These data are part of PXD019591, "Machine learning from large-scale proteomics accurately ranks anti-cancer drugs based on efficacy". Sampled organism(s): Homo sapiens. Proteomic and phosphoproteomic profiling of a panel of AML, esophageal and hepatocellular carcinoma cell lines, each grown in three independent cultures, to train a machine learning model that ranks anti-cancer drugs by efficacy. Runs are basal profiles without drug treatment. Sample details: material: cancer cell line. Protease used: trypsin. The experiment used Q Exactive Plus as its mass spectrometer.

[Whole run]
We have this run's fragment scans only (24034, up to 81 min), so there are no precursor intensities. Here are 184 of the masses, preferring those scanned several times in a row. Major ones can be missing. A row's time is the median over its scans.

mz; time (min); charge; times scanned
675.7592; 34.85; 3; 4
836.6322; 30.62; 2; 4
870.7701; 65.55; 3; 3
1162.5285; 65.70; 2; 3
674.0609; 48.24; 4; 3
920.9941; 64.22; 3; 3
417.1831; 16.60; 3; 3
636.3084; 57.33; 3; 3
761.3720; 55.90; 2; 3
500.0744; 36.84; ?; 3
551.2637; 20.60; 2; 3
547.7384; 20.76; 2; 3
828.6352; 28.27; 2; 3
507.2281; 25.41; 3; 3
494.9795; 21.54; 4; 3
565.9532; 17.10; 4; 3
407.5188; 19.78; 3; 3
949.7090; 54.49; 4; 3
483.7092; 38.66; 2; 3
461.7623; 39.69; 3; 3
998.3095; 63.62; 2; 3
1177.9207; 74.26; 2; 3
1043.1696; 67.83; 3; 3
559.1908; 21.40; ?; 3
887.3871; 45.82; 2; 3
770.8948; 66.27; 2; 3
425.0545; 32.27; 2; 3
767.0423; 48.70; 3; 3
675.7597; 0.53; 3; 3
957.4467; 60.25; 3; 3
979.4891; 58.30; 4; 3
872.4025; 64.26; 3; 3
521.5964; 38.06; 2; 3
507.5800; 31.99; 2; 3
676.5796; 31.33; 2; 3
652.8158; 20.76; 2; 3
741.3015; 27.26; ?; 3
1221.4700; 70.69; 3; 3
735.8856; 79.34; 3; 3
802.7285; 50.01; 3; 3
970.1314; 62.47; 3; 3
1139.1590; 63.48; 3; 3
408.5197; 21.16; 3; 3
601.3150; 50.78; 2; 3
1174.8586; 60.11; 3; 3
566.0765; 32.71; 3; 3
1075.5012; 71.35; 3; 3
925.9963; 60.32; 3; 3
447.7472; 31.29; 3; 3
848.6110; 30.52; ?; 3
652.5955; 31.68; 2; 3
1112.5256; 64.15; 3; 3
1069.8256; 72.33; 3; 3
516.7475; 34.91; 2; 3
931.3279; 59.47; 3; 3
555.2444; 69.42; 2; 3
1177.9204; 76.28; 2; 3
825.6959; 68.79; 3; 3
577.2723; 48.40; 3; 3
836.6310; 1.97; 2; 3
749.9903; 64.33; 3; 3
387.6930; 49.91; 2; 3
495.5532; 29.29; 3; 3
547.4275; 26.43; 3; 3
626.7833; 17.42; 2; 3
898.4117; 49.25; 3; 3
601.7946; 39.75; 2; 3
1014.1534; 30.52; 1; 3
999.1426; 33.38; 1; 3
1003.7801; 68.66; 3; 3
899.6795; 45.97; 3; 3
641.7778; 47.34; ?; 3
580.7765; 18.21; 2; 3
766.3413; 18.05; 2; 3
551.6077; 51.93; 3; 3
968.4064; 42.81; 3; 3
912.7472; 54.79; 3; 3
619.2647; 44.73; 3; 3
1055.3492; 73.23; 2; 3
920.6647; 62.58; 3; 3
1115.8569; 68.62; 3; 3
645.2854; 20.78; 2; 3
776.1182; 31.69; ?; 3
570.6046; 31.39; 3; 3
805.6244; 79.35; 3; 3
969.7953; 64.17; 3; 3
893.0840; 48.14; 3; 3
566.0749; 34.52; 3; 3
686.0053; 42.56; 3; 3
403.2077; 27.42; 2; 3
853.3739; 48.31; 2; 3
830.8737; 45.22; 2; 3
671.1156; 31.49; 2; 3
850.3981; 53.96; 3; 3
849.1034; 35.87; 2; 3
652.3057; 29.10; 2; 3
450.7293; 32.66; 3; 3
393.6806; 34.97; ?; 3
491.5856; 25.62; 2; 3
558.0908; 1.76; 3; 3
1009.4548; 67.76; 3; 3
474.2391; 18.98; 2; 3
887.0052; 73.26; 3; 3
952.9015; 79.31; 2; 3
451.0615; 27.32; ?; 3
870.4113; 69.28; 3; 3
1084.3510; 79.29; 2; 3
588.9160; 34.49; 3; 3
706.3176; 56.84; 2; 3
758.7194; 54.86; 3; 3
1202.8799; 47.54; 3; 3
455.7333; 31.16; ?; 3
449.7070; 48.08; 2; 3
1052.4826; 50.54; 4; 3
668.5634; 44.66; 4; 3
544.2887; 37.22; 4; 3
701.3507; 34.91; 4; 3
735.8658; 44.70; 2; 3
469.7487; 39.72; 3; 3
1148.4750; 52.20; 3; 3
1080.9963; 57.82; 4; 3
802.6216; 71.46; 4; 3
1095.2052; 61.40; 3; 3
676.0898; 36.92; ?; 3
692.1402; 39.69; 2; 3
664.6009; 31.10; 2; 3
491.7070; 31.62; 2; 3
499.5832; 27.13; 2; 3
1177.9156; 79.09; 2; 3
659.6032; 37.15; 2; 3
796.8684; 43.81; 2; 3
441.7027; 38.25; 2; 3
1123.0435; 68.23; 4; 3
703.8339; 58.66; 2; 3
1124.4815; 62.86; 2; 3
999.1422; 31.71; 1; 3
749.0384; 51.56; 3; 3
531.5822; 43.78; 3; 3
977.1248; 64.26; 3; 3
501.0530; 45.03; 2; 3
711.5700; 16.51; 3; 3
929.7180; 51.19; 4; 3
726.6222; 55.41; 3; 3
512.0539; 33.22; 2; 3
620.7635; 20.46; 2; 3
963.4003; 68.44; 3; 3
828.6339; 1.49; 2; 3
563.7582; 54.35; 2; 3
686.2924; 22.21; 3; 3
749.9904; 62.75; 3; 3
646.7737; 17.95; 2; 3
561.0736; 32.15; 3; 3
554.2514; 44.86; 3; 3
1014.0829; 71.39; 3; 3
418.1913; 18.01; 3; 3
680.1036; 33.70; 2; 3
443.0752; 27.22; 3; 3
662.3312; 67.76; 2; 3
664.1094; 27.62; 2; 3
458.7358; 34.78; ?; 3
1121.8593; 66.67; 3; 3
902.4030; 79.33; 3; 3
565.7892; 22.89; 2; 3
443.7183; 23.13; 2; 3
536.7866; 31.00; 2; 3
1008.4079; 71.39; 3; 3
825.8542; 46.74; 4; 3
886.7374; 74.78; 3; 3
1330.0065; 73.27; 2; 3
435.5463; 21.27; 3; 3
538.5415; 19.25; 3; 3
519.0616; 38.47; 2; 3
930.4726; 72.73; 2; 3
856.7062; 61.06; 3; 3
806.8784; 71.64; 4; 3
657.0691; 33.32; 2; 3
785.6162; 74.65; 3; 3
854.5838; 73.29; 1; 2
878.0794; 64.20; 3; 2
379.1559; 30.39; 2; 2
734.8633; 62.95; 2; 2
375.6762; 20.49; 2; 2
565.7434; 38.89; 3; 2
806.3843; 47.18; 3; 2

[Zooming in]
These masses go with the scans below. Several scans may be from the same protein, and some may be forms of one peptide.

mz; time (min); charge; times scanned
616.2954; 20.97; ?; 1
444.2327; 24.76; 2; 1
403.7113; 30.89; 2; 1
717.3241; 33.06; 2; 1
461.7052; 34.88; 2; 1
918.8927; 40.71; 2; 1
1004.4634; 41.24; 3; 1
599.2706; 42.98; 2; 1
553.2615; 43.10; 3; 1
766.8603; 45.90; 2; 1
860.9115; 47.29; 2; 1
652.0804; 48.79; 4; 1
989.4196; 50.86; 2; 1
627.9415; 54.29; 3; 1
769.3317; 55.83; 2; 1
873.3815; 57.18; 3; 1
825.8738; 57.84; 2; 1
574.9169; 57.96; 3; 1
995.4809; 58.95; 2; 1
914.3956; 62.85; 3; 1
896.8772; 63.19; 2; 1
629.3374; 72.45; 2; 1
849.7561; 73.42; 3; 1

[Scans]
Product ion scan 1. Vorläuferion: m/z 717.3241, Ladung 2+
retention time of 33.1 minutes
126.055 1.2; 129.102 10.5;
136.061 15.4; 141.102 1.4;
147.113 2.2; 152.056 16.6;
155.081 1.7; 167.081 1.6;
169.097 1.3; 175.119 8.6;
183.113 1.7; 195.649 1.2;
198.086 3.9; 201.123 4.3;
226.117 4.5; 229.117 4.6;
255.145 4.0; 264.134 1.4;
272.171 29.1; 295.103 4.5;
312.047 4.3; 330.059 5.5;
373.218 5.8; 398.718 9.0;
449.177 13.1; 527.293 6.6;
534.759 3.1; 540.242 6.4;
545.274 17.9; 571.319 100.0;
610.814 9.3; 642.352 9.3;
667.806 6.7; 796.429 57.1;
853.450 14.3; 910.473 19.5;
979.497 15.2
Call: LDQS(+79.97)GGPGAPTTPR (confident)
Protein: Isoform 2 of Dysferlin (DYSF, O75923-2) (or a close relative)
Assignments: y1 = 175.119; y2 = 272.171; y3 = 373.218; y5 = 571.319; y6 = 642.352; y8 = 796.429; y8^2 = 398.718; y9 = 853.450; y10 = 910.473; b2 = 229.117; y2-NH3 = 255.145; y11-H3PO4 = 979.497; b6-H3PO4 = 540.242; a2 = 201.123; AP-CO internal = 141.102; GP internal = 155.081; AP internal = 169.097; PGA internal = 226.117

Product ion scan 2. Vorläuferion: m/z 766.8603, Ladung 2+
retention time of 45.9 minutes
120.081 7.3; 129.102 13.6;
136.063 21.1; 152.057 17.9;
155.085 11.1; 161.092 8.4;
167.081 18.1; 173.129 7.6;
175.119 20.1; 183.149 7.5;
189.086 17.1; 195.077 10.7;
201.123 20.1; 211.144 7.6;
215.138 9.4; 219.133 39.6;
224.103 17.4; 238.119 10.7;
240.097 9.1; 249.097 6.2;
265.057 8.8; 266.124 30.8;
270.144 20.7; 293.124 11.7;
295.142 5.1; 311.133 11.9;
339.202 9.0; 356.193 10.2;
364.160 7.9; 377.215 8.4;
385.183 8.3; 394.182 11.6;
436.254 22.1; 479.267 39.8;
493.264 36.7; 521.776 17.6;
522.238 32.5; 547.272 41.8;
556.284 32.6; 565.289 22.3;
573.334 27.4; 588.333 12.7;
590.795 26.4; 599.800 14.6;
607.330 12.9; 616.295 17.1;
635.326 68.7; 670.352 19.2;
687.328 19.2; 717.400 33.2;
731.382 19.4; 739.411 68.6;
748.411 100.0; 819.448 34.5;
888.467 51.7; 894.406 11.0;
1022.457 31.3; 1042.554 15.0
Call: HQQQLLAS(+79.97)PGSSTV (confident)
Protein: Exportin-4 (XPO4, Q9C0E2)
Assignments: y2 = 219.133; y6 = 547.272; b2 = 266.124; b3 = 394.182; b4 = 522.238; b5 = 635.326; b6 = 748.411; b7 = 819.448; y2-H2O = 201.123; y7-H3PO4 = 616.295; y8-H3PO4 = 687.328; b2-NH3 = 249.097; b6-NH3 = 731.382; b8-H3PO4 = 888.467; b9-H3PO4^2 = 493.264; b10-H3PO4^2 = 521.776; b11-H3PO4^2 = 565.289; a5 = 607.330; ST-CO internal = 161.092; ST internal = 189.086; S(+79.97)P internal = 265.057; QQQ internal = 385.183

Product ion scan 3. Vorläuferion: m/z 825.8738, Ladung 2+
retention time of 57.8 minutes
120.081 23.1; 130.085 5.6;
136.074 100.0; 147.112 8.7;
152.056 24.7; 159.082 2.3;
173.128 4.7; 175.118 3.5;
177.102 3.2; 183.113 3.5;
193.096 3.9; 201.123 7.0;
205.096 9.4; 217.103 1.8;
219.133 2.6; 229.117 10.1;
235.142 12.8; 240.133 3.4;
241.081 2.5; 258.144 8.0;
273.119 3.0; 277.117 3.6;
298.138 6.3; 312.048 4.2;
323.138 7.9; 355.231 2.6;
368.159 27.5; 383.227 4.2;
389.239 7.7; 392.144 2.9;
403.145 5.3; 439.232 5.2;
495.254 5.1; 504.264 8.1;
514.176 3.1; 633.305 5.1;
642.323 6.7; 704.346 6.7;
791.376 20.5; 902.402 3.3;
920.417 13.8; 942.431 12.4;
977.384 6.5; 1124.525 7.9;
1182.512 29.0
Call: IDSLS(+79.97)LNGEFGYQK (leaning) / IDS(+79.97)LSLNGEFGYQK (doubtful)
Protein: Sorting nexin-29 (SNX29, Q8TEQ0)
Assignments (top candidate): y1 = 147.112; y4 = 495.254; y5 = 642.323; y8 = 942.431; b2 = 229.117; y1-NH3 = 130.085; y2-NH3 = 258.144; y10-H3PO4 = 1124.525; b3-H2O = 298.138; a2 = 201.123; FG-CO internal = 177.102; FG internal = 205.096; EF internal = 277.117; FGY internal = 368.159; imm(F) = 120.081; imm(Y) = 136.074

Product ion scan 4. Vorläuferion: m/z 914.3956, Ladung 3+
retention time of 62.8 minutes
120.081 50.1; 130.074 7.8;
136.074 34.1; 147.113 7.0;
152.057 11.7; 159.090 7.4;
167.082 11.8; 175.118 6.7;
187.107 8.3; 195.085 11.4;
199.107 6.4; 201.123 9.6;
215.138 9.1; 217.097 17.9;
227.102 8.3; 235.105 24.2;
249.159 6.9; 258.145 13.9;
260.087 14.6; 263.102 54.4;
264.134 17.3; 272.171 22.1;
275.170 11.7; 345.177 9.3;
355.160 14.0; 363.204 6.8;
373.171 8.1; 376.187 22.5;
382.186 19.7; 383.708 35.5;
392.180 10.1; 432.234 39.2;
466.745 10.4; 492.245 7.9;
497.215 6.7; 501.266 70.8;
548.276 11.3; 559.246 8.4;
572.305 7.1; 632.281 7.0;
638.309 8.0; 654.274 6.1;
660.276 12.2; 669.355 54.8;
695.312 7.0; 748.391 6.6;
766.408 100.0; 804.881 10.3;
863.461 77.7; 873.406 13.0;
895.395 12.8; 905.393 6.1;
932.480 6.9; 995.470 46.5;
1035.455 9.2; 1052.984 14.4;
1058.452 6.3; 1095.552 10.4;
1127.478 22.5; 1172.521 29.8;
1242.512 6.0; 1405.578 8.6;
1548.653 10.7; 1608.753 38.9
Call: FDIYDPFHPTDEAYS(+79.97)PPPAPEQK (confident)
Protein: Splicing factor, arginine/serine-rich 19 (SCAF1, Q9H7N4)
Assignments: y1 = 147.113; y2 = 275.170; y4 = 501.266; y5 = 572.305; y6 = 669.355; y7 = 766.408; y7^2 = 383.708; y8 = 863.461; y8^2 = 432.234; b2 = 263.102; b3 = 376.187; b5 = 654.274; b8 = 1035.455; b13 = 1548.653; y2-NH3 = 258.145; y7-H2O = 748.391; y9-H3PO4 = 932.480; y9-H3PO4^2 = 466.745; y10-H3PO4 = 1095.552; y10-H3PO4^2 = 548.276; y15-H3PO4 = 1608.753; y15-H3PO4^2 = 804.881; y16-H3PO4^2 = 873.406; y18-H3PO4^2 = 995.470; y19-H3PO4^2 = 1052.984; a2 = 235.105; PT internal = 199.107; PE internal = 227.102; PEQ internal = 355.160; PPPA internal = 363.204; PFH internal = 382.186; DIY internal = 392.180; PPAPE internal = 492.245; DPFH internal = 497.215; PFHPTD internal = 695.312; imm(F) = 120.081; imm(Y) = 136.074

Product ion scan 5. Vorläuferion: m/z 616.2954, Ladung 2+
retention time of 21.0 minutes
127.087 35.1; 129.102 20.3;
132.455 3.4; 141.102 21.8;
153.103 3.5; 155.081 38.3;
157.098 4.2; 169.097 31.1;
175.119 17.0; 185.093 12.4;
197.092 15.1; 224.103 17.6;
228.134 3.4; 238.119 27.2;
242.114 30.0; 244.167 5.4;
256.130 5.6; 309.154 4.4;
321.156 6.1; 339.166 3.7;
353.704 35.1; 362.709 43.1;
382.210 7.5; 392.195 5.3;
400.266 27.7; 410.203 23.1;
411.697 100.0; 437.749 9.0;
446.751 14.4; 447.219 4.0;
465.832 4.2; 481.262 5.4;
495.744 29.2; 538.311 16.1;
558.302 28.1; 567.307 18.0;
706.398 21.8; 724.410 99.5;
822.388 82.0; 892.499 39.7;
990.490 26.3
Call: GPSPAPASS(+79.97)PKR (leaning) / GPSPAPAS(+79.97)SPKR (doubtful)
Protein: Splicing factor, arginine/serine-rich 19 (SCAF1, Q9H7N4)
Assignments (top candidate): y1 = 175.119; y3 = 400.266; y7 = 822.388; y7^2 = 411.697; y8^2 = 447.219; y9^2 = 495.744; b2 = 155.081; b3 = 242.114; b4 = 339.166; b5 = 410.203; y7-H3PO4 = 724.410; y7-H3PO4^2 = 362.709; y9-H3PO4 = 892.499; y9-H3PO4^2 = 446.751; b3-H2O = 224.103; b4-H2O = 321.156; b5-H2O = 392.195; a2 = 127.087; a5 = 382.210; precursor-H3PO4^2 = 567.307; PA-CO internal = 141.102; PS-CO internal = 157.098; PA internal = 169.097; PS internal = 185.093; SPA-H2O internal = 238.119; SPA internal = 256.130

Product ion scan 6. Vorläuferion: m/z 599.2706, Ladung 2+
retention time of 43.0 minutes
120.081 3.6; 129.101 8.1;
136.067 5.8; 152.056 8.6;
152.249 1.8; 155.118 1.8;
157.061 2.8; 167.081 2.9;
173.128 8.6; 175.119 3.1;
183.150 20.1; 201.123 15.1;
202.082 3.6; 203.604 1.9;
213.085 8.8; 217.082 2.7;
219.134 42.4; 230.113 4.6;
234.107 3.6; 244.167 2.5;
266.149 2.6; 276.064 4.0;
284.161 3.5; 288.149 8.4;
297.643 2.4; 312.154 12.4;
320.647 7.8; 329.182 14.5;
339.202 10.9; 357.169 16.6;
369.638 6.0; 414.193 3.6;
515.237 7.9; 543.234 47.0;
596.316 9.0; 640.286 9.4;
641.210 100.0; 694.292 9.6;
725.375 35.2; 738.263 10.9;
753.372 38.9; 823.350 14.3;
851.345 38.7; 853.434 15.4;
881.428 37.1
Call: RMS(+79.97)GEPIQTV (confident)
Protein: Regulation of nuclear pre-mRNA domain-containing protein 2 (RPRD2, Q5VT52)
Assignments: y2 = 219.134; b2 = 288.149; b5 = 641.210; b6 = 738.263; b6^2 = 369.638; b7 = 851.345; y2-H2O = 201.123; y3-H2O = 329.182; y7-H2O = 725.375; b3-H3PO4 = 357.169; b4-H3PO4 = 414.193; b5-H3PO4 = 543.234; b6-H3PO4 = 640.286; b6-H3PO4^2 = 320.647; b7-H3PO4 = 753.372; b8-H3PO4 = 881.428; a7 = 823.350; QT internal = 230.113; PIQ internal = 339.202

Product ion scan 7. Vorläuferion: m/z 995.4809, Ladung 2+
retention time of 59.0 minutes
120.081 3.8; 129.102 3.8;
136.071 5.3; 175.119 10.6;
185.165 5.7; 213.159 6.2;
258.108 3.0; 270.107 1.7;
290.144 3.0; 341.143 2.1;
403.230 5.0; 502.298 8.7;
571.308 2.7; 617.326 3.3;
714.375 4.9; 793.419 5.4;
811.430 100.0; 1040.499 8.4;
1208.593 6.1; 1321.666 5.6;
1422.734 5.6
Call: VLAGETLS(+79.97)VNDPPDVLDR (confident)
Protein: Interleukin enhancer-binding factor 3 (ILF3, Q12906)
Assignments: y1 = 175.119; y2 = 290.144; y3 = 403.230; y4 = 502.298; y5 = 617.326; y6 = 714.375; y7 = 811.430; y9 = 1040.499; b2 = 213.159; b6 = 571.308; y7-H2O = 793.419; y11-H3PO4 = 1208.593; y12-H3PO4 = 1321.666; a2 = 185.165; AGE internal = 258.108

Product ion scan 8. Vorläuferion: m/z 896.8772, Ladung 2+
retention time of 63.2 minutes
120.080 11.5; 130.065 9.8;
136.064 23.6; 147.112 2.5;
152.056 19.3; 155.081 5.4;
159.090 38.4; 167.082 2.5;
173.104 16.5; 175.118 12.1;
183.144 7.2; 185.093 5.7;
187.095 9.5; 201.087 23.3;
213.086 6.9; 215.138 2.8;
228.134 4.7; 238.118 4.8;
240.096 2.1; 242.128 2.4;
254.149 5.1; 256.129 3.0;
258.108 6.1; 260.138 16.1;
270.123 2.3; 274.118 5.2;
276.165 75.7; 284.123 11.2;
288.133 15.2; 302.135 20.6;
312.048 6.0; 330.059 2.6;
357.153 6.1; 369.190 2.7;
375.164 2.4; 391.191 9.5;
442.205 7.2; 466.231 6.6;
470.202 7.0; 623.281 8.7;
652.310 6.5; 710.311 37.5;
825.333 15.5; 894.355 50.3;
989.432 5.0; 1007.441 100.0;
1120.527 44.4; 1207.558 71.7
Call: AETWSLLS(+79.97)DSTMDTR (confident)
Protein: Isoform 2 of Dysferlin (DYSF, O75923-2) (or a close relative)
Assignments: y1 = 175.118; y2 = 276.165; y3 = 391.191; y5 = 623.281; y6 = 710.311; y7 = 825.333; b2 = 201.087; b3 = 302.135; y8-H3PO4 = 894.355; y9-H3PO4 = 1007.441; y10-H3PO4 = 1120.527; y11-H3PO4 = 1207.558; b3-H2O = 284.123; b4-H2O = 470.202; TW-CO internal = 260.138; TW-H2O internal = 270.123; WS internal = 274.118; TW internal = 288.133; TWS-H2O internal = 357.153; TWS internal = 375.164; imm(W) = 159.090

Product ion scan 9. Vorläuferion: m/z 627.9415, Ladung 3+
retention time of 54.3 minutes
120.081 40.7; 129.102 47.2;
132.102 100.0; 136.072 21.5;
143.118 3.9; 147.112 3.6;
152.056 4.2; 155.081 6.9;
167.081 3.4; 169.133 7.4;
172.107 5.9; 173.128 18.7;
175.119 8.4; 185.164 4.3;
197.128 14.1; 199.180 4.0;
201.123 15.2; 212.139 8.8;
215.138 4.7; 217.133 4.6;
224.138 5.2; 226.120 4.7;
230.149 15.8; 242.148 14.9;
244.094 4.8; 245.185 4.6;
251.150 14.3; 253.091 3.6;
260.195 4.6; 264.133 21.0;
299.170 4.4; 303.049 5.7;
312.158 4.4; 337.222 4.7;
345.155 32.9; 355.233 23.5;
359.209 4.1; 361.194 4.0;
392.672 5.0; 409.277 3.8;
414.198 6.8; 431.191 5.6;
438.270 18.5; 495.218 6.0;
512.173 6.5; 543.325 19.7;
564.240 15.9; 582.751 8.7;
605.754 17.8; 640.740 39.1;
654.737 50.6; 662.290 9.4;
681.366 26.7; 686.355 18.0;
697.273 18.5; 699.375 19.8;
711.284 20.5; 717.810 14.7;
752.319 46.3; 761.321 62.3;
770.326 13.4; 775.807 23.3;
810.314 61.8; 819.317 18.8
Call: KTS(+79.97)DANETEDHLESLI (leaning) / KTSDANET(+79.97)EDHLESLI (doubtful) / KT(+79.97)SDANETEDHLESLI (doubtful)
Protein: Nuclear cap-binding protein subunit 1 (NCBP1, Q09161)
Assignments (top candidate): y1 = 132.102; y2 = 245.185; b2 = 230.149; b4 = 512.173; b11^2 = 654.737; b12^2 = 711.284; b13^2 = 775.807; b14^2 = 819.317; b2-H2O = 212.139; b3-H3PO4 = 299.170; b4-H3PO4 = 414.198; b11-H3PO4^2 = 605.754; b12-H3PO4^2 = 662.290; b14-H3PO4^2 = 770.326; b14-H2O^2 = 810.314; EDHL internal = 495.218

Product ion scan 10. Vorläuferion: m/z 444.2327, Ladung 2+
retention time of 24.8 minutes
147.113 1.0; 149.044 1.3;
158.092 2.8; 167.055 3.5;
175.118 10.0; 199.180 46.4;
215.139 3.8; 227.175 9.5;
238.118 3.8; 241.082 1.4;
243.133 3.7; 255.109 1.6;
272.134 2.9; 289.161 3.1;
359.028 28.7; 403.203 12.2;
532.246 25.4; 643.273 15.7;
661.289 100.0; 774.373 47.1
Call: ILEENNR (confident)
Protein: Arginine and glutamate-rich protein 1 (ARGLU1, Q9NWB6)
Assignments: y1 = 175.118; y2 = 289.161; y3 = 403.203; y4 = 532.246; y5 = 661.289; y6 = 774.373; b2 = 227.175; y1-NH3 = 158.092; y2-NH3 = 272.134; y5-H2O = 643.273; a2 = 199.180; LE-CO internal = 215.139; LE internal = 243.133

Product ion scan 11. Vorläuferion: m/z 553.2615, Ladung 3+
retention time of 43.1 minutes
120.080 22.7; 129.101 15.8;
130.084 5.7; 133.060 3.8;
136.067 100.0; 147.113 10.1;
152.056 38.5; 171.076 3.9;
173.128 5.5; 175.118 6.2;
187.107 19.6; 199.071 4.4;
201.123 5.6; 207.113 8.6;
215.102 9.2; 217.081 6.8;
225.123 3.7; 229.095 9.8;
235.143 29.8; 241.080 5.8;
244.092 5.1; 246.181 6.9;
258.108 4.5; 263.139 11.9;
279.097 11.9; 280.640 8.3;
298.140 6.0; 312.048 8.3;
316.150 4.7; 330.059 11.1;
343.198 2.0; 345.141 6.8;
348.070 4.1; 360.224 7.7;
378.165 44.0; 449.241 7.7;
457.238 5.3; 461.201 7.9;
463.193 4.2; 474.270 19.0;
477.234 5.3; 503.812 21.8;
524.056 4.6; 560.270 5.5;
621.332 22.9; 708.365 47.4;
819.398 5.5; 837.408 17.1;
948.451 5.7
Call: VYDVTDQESFNNVK (confident)
Protein: Ras-related protein Rab-1A (RAB1A, P62820)
Assignments: y1 = 147.113; y2 = 246.181; y3 = 360.224; y4 = 474.270; y5 = 621.332; y6 = 708.365; y7 = 837.408; b2 = 263.139; b3 = 378.165; b4 = 477.234; y1-H2O = 129.101; y1-NH3 = 130.084; y3-NH3 = 343.198; y4-NH3 = 457.238; y7-H2O = 819.398; b5-H2O = 560.270; a2 = 235.143; a4 = 449.241; VT-CO internal = 173.128; DV-CO internal = 187.107; TD-H2O internal = 199.071; VT internal = 201.123; DV internal = 215.102; TD internal = 217.081; NN internal = 229.095; DQ internal = 244.092; QE internal = 258.108; YD internal = 279.097; DVT-H2O internal = 298.140; DVT internal = 316.150; TDQ internal = 345.141; SFNN internal = 463.193; imm(F) = 120.080

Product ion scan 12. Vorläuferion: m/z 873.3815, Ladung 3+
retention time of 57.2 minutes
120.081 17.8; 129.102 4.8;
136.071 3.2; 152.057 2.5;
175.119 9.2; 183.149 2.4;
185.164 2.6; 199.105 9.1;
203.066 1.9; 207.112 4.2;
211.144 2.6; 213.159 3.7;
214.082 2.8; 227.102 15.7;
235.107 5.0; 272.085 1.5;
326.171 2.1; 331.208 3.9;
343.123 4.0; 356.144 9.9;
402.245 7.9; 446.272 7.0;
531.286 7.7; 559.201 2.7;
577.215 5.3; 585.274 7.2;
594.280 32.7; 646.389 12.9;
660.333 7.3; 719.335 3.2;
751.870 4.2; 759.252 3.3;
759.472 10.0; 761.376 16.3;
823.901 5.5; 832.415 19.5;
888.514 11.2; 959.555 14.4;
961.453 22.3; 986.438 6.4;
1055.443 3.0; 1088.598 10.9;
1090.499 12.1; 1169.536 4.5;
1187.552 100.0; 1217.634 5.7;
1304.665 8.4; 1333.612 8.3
Call: DSSC(+57.02)KT(+79.97)PEVSFLPEEATEEAGVR (tentative) / DSS(+79.97)C(+57.02)KTPEVSFLPEEATEEAGVR (doubtful) / DSSC(+57.02)KTPEVS(+79.97)FLPEEATEEAGVR (doubtful)
Protein: Splicing factor, arginine/serine-rich 19 (SCAF1, Q9H7N4)
Assignments (top candidate): y1 = 175.119; y3 = 331.208; y4 = 402.245; y5 = 531.286; y6 = 660.333; y7 = 761.376; y8 = 832.415; y9 = 961.453; y10 = 1090.499; y11 = 1187.552; y11^2 = 594.280; b2 = 203.066; y11-H2O = 1169.536; y11-H2O^2 = 585.274; b3-H2O = 272.085; b10-H2O^2 = 577.215; b12-H3PO4 = 1333.612; LP-CO internal = 183.149; SF-CO internal = 207.112; LP internal = 211.144; PE internal = 227.102; SF internal = 235.107; PEV internal = 326.171; PEE internal = 356.144; imm(F) = 120.081

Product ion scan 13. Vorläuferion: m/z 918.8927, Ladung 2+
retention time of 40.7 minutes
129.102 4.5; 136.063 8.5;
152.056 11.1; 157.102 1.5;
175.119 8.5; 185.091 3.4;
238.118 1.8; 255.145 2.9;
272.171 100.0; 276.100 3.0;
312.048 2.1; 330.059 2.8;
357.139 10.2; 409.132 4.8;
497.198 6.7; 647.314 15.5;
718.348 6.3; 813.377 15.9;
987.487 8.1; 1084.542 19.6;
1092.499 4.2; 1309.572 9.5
Call: AS(+79.97)PSGDASPPATAPYDPR (tentative) / ASPSGDAS(+79.97)PPATAPYDPR (doubtful) / ASPS(+79.97)GDASPPATAPYDPR (doubtful)
Protein: Zinc finger CCCH domain-containing protein 4 (ZC3H4, Q9UPT8)
Assignments (top candidate): y1 = 175.119; y2 = 272.171; y5 = 647.314; y6 = 718.348; y9 = 987.487; y10 = 1084.542; y2-NH3 = 255.145; b3-H3PO4 = 238.118; b6-H3PO4 = 497.198; b13-H3PO4 = 1092.499; PS internal = 185.091; PSGD internal = 357.139

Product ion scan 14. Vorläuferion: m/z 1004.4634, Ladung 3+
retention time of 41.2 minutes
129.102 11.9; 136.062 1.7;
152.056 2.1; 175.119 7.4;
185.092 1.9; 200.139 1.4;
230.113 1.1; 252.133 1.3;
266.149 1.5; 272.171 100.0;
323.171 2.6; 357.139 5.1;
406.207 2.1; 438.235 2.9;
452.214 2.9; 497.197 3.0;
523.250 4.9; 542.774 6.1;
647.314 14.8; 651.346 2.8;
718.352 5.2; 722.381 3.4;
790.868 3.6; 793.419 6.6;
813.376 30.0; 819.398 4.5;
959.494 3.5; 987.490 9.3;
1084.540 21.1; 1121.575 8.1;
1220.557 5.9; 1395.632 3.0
Call: AAKPGPAEAPSPTASPSGDAS(+79.97)PPATAPYDPR (tentative) / AAKPGPAEAPS(+79.97)PTASPSGDASPPATAPYDPR (doubtful) / AAKPGPAEAPSPTAS(+79.97)PSGDASPPATAPYDPR (doubtful) / AAKPGPAEAPSPTASPS(+79.97)GDASPPATAPYDPR (doubtful)
Protein: Zinc finger CCCH domain-containing protein 4 (ZC3H4, Q9UPT8)
Assignments (top candidate): y1 = 175.119; y2 = 272.171; y5 = 647.314; y6 = 718.352; y7 = 819.398; y9 = 987.490; y10 = 1084.540; y10^2 = 542.774; b8 = 722.381; b9 = 793.419; y16-H3PO4^2 = 790.868; b11-H2O = 959.494; PS internal = 185.092; AK internal = 200.139; PGP internal = 252.133; PPA internal = 266.149; PGPA internal = 323.171; PSGD internal = 357.139; PPATA internal = 438.235; PGPAE internal = 452.214; PGPAEA internal = 523.250

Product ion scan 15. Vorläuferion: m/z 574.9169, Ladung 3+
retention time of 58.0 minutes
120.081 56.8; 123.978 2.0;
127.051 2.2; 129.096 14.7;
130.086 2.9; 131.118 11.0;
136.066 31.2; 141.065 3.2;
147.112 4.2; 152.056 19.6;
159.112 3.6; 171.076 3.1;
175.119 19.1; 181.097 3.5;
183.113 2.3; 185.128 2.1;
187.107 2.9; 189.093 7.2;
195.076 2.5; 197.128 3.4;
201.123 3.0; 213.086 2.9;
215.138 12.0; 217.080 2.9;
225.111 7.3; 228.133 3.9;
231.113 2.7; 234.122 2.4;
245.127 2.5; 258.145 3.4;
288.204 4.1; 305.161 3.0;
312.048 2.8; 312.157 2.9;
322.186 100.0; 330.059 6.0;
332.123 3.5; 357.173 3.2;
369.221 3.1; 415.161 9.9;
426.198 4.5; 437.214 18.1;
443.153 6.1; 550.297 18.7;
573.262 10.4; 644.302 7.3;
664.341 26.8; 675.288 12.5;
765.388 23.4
Call: LQDS(+79.97)FASETNLDFR (fairly confident) / LQDSFAS(+79.97)ETNLDFR (doubtful)
Protein: Nuclear pore complex protein Nup205 (NUP205, Q92621)
Assignments (top candidate): y1 = 175.119; y2 = 322.186; y3 = 437.214; y4 = 550.297; y5 = 664.341; y6 = 765.388; b3 = 357.173; y2-NH3 = 305.161; b4-H3PO4 = 426.198; b5-H3PO4 = 573.262; b6-H3PO4 = 644.302; SE internal = 217.080; NL internal = 228.133; imm(F) = 120.081

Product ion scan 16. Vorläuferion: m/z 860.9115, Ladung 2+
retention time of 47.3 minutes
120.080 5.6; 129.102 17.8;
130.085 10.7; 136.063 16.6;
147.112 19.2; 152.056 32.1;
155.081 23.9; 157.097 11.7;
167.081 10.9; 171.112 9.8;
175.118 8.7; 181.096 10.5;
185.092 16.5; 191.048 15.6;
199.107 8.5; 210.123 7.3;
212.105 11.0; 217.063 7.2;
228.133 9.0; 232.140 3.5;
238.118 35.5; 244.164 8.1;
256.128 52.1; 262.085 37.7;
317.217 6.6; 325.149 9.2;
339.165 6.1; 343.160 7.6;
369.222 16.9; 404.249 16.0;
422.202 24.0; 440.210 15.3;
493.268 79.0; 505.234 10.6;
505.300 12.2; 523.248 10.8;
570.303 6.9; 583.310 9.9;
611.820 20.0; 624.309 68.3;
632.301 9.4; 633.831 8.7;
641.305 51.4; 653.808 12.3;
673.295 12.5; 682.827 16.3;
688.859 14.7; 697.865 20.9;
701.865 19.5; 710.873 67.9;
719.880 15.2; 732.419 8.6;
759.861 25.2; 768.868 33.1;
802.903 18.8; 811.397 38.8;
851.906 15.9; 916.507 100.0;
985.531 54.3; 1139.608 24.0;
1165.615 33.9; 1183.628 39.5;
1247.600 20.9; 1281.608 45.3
Call: PSPGTPTS(+79.97)PSNLTSGLK (confident)
Protein: Regulation of nuclear pre-mRNA domain-containing protein 2 (RPRD2, Q5VT52)
Assignments: y1 = 147.112; y3 = 317.217; y4 = 404.249; y5 = 505.300; y7 = 732.419; y9 = 916.507; y12 = 1281.608; y12^2 = 641.305; y15^2 = 768.868; b2 = 185.092; b4 = 339.165; b5 = 440.210; y1-H2O = 129.102; y1-NH3 = 130.085; y10-H3PO4 = 985.531; y10-H3PO4^2 = 493.268; y12-H3PO4 = 1183.628; y12-H2O^2 = 632.301; y13-H2O^2 = 682.827; y15-H3PO4^2 = 719.880; y15-H2O^2 = 759.861; b2-H2O = 167.081; b5-H2O = 422.202; a2 = 157.097; precursor-H2O^2 = 851.906; PG internal = 155.081; GL internal = 171.112; TP-H2O internal = 181.096; TP internal = 199.107; NL internal = 228.133; PGT-H2O internal = 238.118; PGT internal = 256.128; SPGT internal = 343.160

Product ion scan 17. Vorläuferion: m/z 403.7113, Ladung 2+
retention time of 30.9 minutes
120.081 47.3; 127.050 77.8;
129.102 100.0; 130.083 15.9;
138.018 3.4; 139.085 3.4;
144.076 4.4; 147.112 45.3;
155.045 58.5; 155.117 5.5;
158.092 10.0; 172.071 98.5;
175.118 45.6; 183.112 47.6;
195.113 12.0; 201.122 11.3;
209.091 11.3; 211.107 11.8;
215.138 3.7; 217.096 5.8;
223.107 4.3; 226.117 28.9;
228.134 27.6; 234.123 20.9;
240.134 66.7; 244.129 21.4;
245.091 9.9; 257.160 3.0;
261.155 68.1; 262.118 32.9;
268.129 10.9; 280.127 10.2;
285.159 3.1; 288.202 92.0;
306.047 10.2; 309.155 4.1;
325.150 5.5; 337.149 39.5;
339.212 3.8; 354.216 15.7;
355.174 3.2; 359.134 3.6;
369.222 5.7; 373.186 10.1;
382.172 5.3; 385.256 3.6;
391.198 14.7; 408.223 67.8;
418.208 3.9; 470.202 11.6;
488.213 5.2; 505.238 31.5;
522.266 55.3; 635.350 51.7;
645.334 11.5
Call: GNLNFNK (confident)
Protein: Nucleolin (NCL, P19338)
Assignments: y1 = 147.112; y2 = 261.155; y3 = 408.223; y4 = 522.266; y5 = 635.350; b2 = 172.071; y1-H2O = 129.102; y2-NH3 = 244.129; y3-NH3 = 391.198; y4-NH3 = 505.238; b2-NH3 = 155.045; b3-NH3 = 268.129; b4-NH3 = 382.172; a2 = 144.076; a3 = 257.160; NL internal = 228.134; NF-CO internal = 234.123; NF internal = 262.118; imm(F) = 120.081

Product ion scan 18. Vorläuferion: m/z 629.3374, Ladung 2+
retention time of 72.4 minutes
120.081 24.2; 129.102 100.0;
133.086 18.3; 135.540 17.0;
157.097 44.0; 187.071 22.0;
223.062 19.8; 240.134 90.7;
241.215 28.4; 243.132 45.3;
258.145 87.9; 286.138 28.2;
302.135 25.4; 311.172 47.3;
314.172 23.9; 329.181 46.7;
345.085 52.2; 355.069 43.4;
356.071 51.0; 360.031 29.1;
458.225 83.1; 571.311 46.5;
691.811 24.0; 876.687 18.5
Call: not identified

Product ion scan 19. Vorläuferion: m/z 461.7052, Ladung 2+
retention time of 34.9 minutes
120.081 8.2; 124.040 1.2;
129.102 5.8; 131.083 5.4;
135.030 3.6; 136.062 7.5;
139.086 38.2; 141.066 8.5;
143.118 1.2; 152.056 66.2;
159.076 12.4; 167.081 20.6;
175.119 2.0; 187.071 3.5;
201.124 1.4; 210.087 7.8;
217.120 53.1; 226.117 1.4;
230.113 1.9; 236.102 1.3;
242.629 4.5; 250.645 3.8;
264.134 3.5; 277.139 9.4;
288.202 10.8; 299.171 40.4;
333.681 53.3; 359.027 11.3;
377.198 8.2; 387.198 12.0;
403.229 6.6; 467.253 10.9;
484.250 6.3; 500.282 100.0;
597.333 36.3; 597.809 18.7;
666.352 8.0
Call: ASS(+79.97)PPDRI (confident)
Protein: Arginine and glutamate-rich protein 1 (ARGLU1, Q9NWB6)
Assignments: y2 = 288.202; y3 = 403.229; y4 = 500.282; y4^2 = 250.645; y5 = 597.333; y5^2 = 299.171; b2 = 159.076; y6-H3PO4 = 666.352; y6-H3PO4^2 = 333.681; y7-H3PO4^2 = 377.198; b2-H2O = 141.066; a2 = 131.083

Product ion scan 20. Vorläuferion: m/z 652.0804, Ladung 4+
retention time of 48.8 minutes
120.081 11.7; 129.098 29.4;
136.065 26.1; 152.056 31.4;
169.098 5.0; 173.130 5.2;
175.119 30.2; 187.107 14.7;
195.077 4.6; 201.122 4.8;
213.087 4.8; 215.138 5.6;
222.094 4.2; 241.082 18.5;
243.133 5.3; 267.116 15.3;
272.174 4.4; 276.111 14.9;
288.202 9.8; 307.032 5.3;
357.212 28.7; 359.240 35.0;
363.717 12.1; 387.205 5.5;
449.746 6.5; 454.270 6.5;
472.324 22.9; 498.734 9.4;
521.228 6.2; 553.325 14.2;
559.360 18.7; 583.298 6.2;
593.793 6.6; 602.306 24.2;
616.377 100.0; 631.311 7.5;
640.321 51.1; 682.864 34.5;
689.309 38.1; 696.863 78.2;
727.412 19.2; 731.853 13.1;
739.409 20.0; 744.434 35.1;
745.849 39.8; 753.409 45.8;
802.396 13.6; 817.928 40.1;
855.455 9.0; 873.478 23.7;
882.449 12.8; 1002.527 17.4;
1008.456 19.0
Call: KLDPAQS(+79.97)ASRENLLEEQGSIALR (leaning) / KLDPAQSAS(+79.97)RENLLEEQGSIALR (doubtful)
Protein: Spectrin alpha chain, non-erythrocytic 1 (SPTAN1, Q13813)
Assignments (top candidate): y1 = 175.119; y2 = 288.202; y3 = 359.240; y4 = 472.324; y5 = 559.360; y6 = 616.377; y7 = 744.434; y8 = 873.478; y9 = 1002.527; b3 = 357.212; b4 = 454.270; b12^2 = 689.309; b13^2 = 745.849; b14^2 = 802.396; y7-NH3 = 727.412; y7-H2O^2 = 363.717; b11-H3PO4^2 = 583.298; b12-H3PO4^2 = 640.321; b13-H3PO4^2 = 696.863; b14-H3PO4^2 = 753.409; b15-H3PO4^2 = 817.928; b16-H3PO4^2 = 882.449; PA internal = 169.098; SI-CO internal = 173.130; SI internal = 201.122; DP internal = 213.087; LE-CO internal = 215.138; LE internal = 243.133

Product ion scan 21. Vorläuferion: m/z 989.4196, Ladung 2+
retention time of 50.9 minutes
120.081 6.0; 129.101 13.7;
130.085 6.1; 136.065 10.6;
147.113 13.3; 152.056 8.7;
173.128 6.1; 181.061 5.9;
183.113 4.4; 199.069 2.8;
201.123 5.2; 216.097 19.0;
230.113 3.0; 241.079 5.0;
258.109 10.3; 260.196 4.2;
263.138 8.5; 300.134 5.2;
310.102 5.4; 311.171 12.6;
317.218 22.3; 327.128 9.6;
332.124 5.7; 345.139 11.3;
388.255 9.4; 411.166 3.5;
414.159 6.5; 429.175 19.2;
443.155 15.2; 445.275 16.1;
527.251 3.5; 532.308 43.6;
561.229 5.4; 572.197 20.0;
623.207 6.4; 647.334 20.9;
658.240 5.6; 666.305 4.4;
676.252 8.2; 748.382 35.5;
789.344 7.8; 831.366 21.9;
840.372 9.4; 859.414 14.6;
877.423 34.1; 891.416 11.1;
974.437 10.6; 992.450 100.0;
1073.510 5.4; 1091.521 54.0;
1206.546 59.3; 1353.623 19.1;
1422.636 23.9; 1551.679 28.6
Call: ISQES(+79.97)FDVDETDSGAGLK (fairly confident)
Protein: DNA fragmentation factor subunit alpha (DFFA, O00273)
Assignments: y1 = 147.113; y2 = 260.196; y3 = 317.218; y4 = 388.255; y5 = 445.275; y6 = 532.308; y7 = 647.334; y8 = 748.382; y9 = 877.423; y10 = 992.450; y11 = 1091.521; y12 = 1206.546; y13 = 1353.623; b2 = 201.123; y1-H2O = 129.101; y1-NH3 = 130.085; y9-H2O = 859.414; y10-H2O = 974.437; y11-H2O = 1073.510; y14-H3PO4 = 1422.636; y15-H3PO4 = 1551.679; y16-H3PO4^2 = 840.372; b2-H2O = 183.113; b3-H2O = 311.171; b7-H3PO4 = 789.344; a2 = 173.128; SQ internal = 216.097; QE-CO internal = 230.113; QE internal = 258.109; SQE-H2O internal = 327.128; SQE internal = 345.139; imm(F) = 120.081

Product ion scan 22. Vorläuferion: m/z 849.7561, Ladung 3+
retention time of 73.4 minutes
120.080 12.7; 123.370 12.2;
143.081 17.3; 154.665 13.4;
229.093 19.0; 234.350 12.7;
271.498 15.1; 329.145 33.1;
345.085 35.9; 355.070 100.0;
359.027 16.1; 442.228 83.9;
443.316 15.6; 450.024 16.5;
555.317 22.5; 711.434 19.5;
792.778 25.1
Call: no peptide assigned

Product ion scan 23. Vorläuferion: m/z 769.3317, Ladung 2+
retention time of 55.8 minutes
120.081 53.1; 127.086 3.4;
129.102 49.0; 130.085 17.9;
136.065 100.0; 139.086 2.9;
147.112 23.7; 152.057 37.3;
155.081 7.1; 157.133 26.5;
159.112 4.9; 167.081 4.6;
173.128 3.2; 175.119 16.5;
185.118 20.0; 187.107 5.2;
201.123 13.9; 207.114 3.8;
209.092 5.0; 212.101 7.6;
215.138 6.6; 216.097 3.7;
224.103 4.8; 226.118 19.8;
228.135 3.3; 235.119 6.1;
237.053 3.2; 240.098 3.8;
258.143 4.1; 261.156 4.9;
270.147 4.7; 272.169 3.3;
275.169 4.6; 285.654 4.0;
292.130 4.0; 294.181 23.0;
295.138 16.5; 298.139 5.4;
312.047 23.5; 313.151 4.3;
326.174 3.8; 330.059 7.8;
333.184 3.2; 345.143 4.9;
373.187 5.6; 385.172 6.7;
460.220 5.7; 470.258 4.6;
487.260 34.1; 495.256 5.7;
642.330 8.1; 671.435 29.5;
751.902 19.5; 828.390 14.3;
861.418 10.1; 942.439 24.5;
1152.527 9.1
Call: DSLS(+79.97)LNGEFGYQK (fairly confident) / DS(+79.97)LSLNGEFGYQK (doubtful)
Protein: Sorting nexin-29 (SNX29, Q8TEQ0)
Assignments (top candidate): y1 = 147.112; y2 = 275.169; y4 = 495.256; y5 = 642.330; y7 = 828.390; y8 = 942.439; y1-H2O = 129.102; y1-NH3 = 130.085; y2-NH3 = 258.143; b3-H2O = 298.139; b4-H3PO4 = 385.172; imm(F) = 120.081

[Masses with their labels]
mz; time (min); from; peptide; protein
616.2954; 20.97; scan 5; GPSPAPASS(+79.97)PKR (site uncertain); SCAF1
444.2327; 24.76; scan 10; ILEENNR; ARGLU1
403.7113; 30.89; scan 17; GNLNFNK; NCL
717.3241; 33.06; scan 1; LDQS(+79.97)GGPGAPTTPR; DYSF (or a close relative)
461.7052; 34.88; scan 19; ASS(+79.97)PPDRI; ARGLU1
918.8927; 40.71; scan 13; AS(+79.97)PSGDASPPATAPYDPR (site uncertain); ZC3H4
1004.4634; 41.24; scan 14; AAKPGPAEAPSPTASPSGDAS(+79.97)PPATAPYDPR (site uncertain); ZC3H4
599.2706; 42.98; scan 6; RMS(+79.97)GEPIQTV; RPRD2
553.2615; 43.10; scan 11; VYDVTDQESFNNVK; RAB1A
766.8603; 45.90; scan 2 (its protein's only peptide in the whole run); HQQQLLAS(+79.97)PGSSTV; XPO4 (rests on one peptide)
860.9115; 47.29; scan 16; PSPGTPTS(+79.97)PSNLTSGLK; RPRD2
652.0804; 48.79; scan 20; KLDPAQS(+79.97)ASRENLLEEQGSIALR (site uncertain); SPTAN1
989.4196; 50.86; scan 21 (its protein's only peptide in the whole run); ISQES(+79.97)FDVDETDSGAGLK; DFFA (rests on one peptide)
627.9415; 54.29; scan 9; KTS(+79.97)DANETEDHLESLI (site uncertain); NCBP1
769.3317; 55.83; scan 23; DSLS(+79.97)LNGEFGYQK (site uncertain); SNX29
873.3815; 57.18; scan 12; DSSC(+57.02)KT(+79.97)PEVSFLPEEATEEAGVR (site uncertain); SCAF1
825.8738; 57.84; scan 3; IDSLS(+79.97)LNGEFGYQK (site uncertain); SNX29
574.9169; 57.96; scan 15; LQDS(+79.97)FASETNLDFR (site uncertain); NUP205
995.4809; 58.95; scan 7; VLAGETLS(+79.97)VNDPPDVLDR; ILF3
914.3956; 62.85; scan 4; FDIYDPFHPTDEAYS(+79.97)PPPAPEQK; SCAF1
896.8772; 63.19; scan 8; AETWSLLS(+79.97)DSTMDTR; DYSF (or a close relative)
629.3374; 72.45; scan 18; unassigned; -
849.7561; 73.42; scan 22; unassigned; -

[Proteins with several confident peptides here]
- Scans 1 and 8: 2 peptides of Isoform 2 of Dysferlin (DYSF, O75923-2). These scans cover residues 159-173 and 205-218 of its 2111 residues. Each could also come from a close relative.
- Scans 3 and 23: 2 peptides of Sorting nexin-29 (SNX29, Q8TEQ0). These scans cover residues 326-339 of its 813 residues.
- Scans 4, 5 and 12: 3 peptides of Splicing factor, arginine/serine-rich 19 (SCAF1, Q9H7N4). These scans cover residues 225-247, 717-728 and 996-1018 of its 1312 residues.
- Scans 6 and 16: 2 peptides of Regulation of nuclear pre-mRNA domain-containing protein 2 (RPRD2, Q5VT52). These scans cover residues 478-494 and 1097-1106 of its 1461 residues.
- Scans 10 and 19: 2 peptides of Arginine and glutamate-rich protein 1 (ARGLU1, Q9NWB6). These scans cover residues 75-82 and 204-210 of its 273 residues.
- Scans 13 and 14: 2 peptides of Zinc finger CCCH domain-containing protein 4 (ZC3H4, Q9UPT8). These scans cover residues 1094-1124 of its 1303 residues.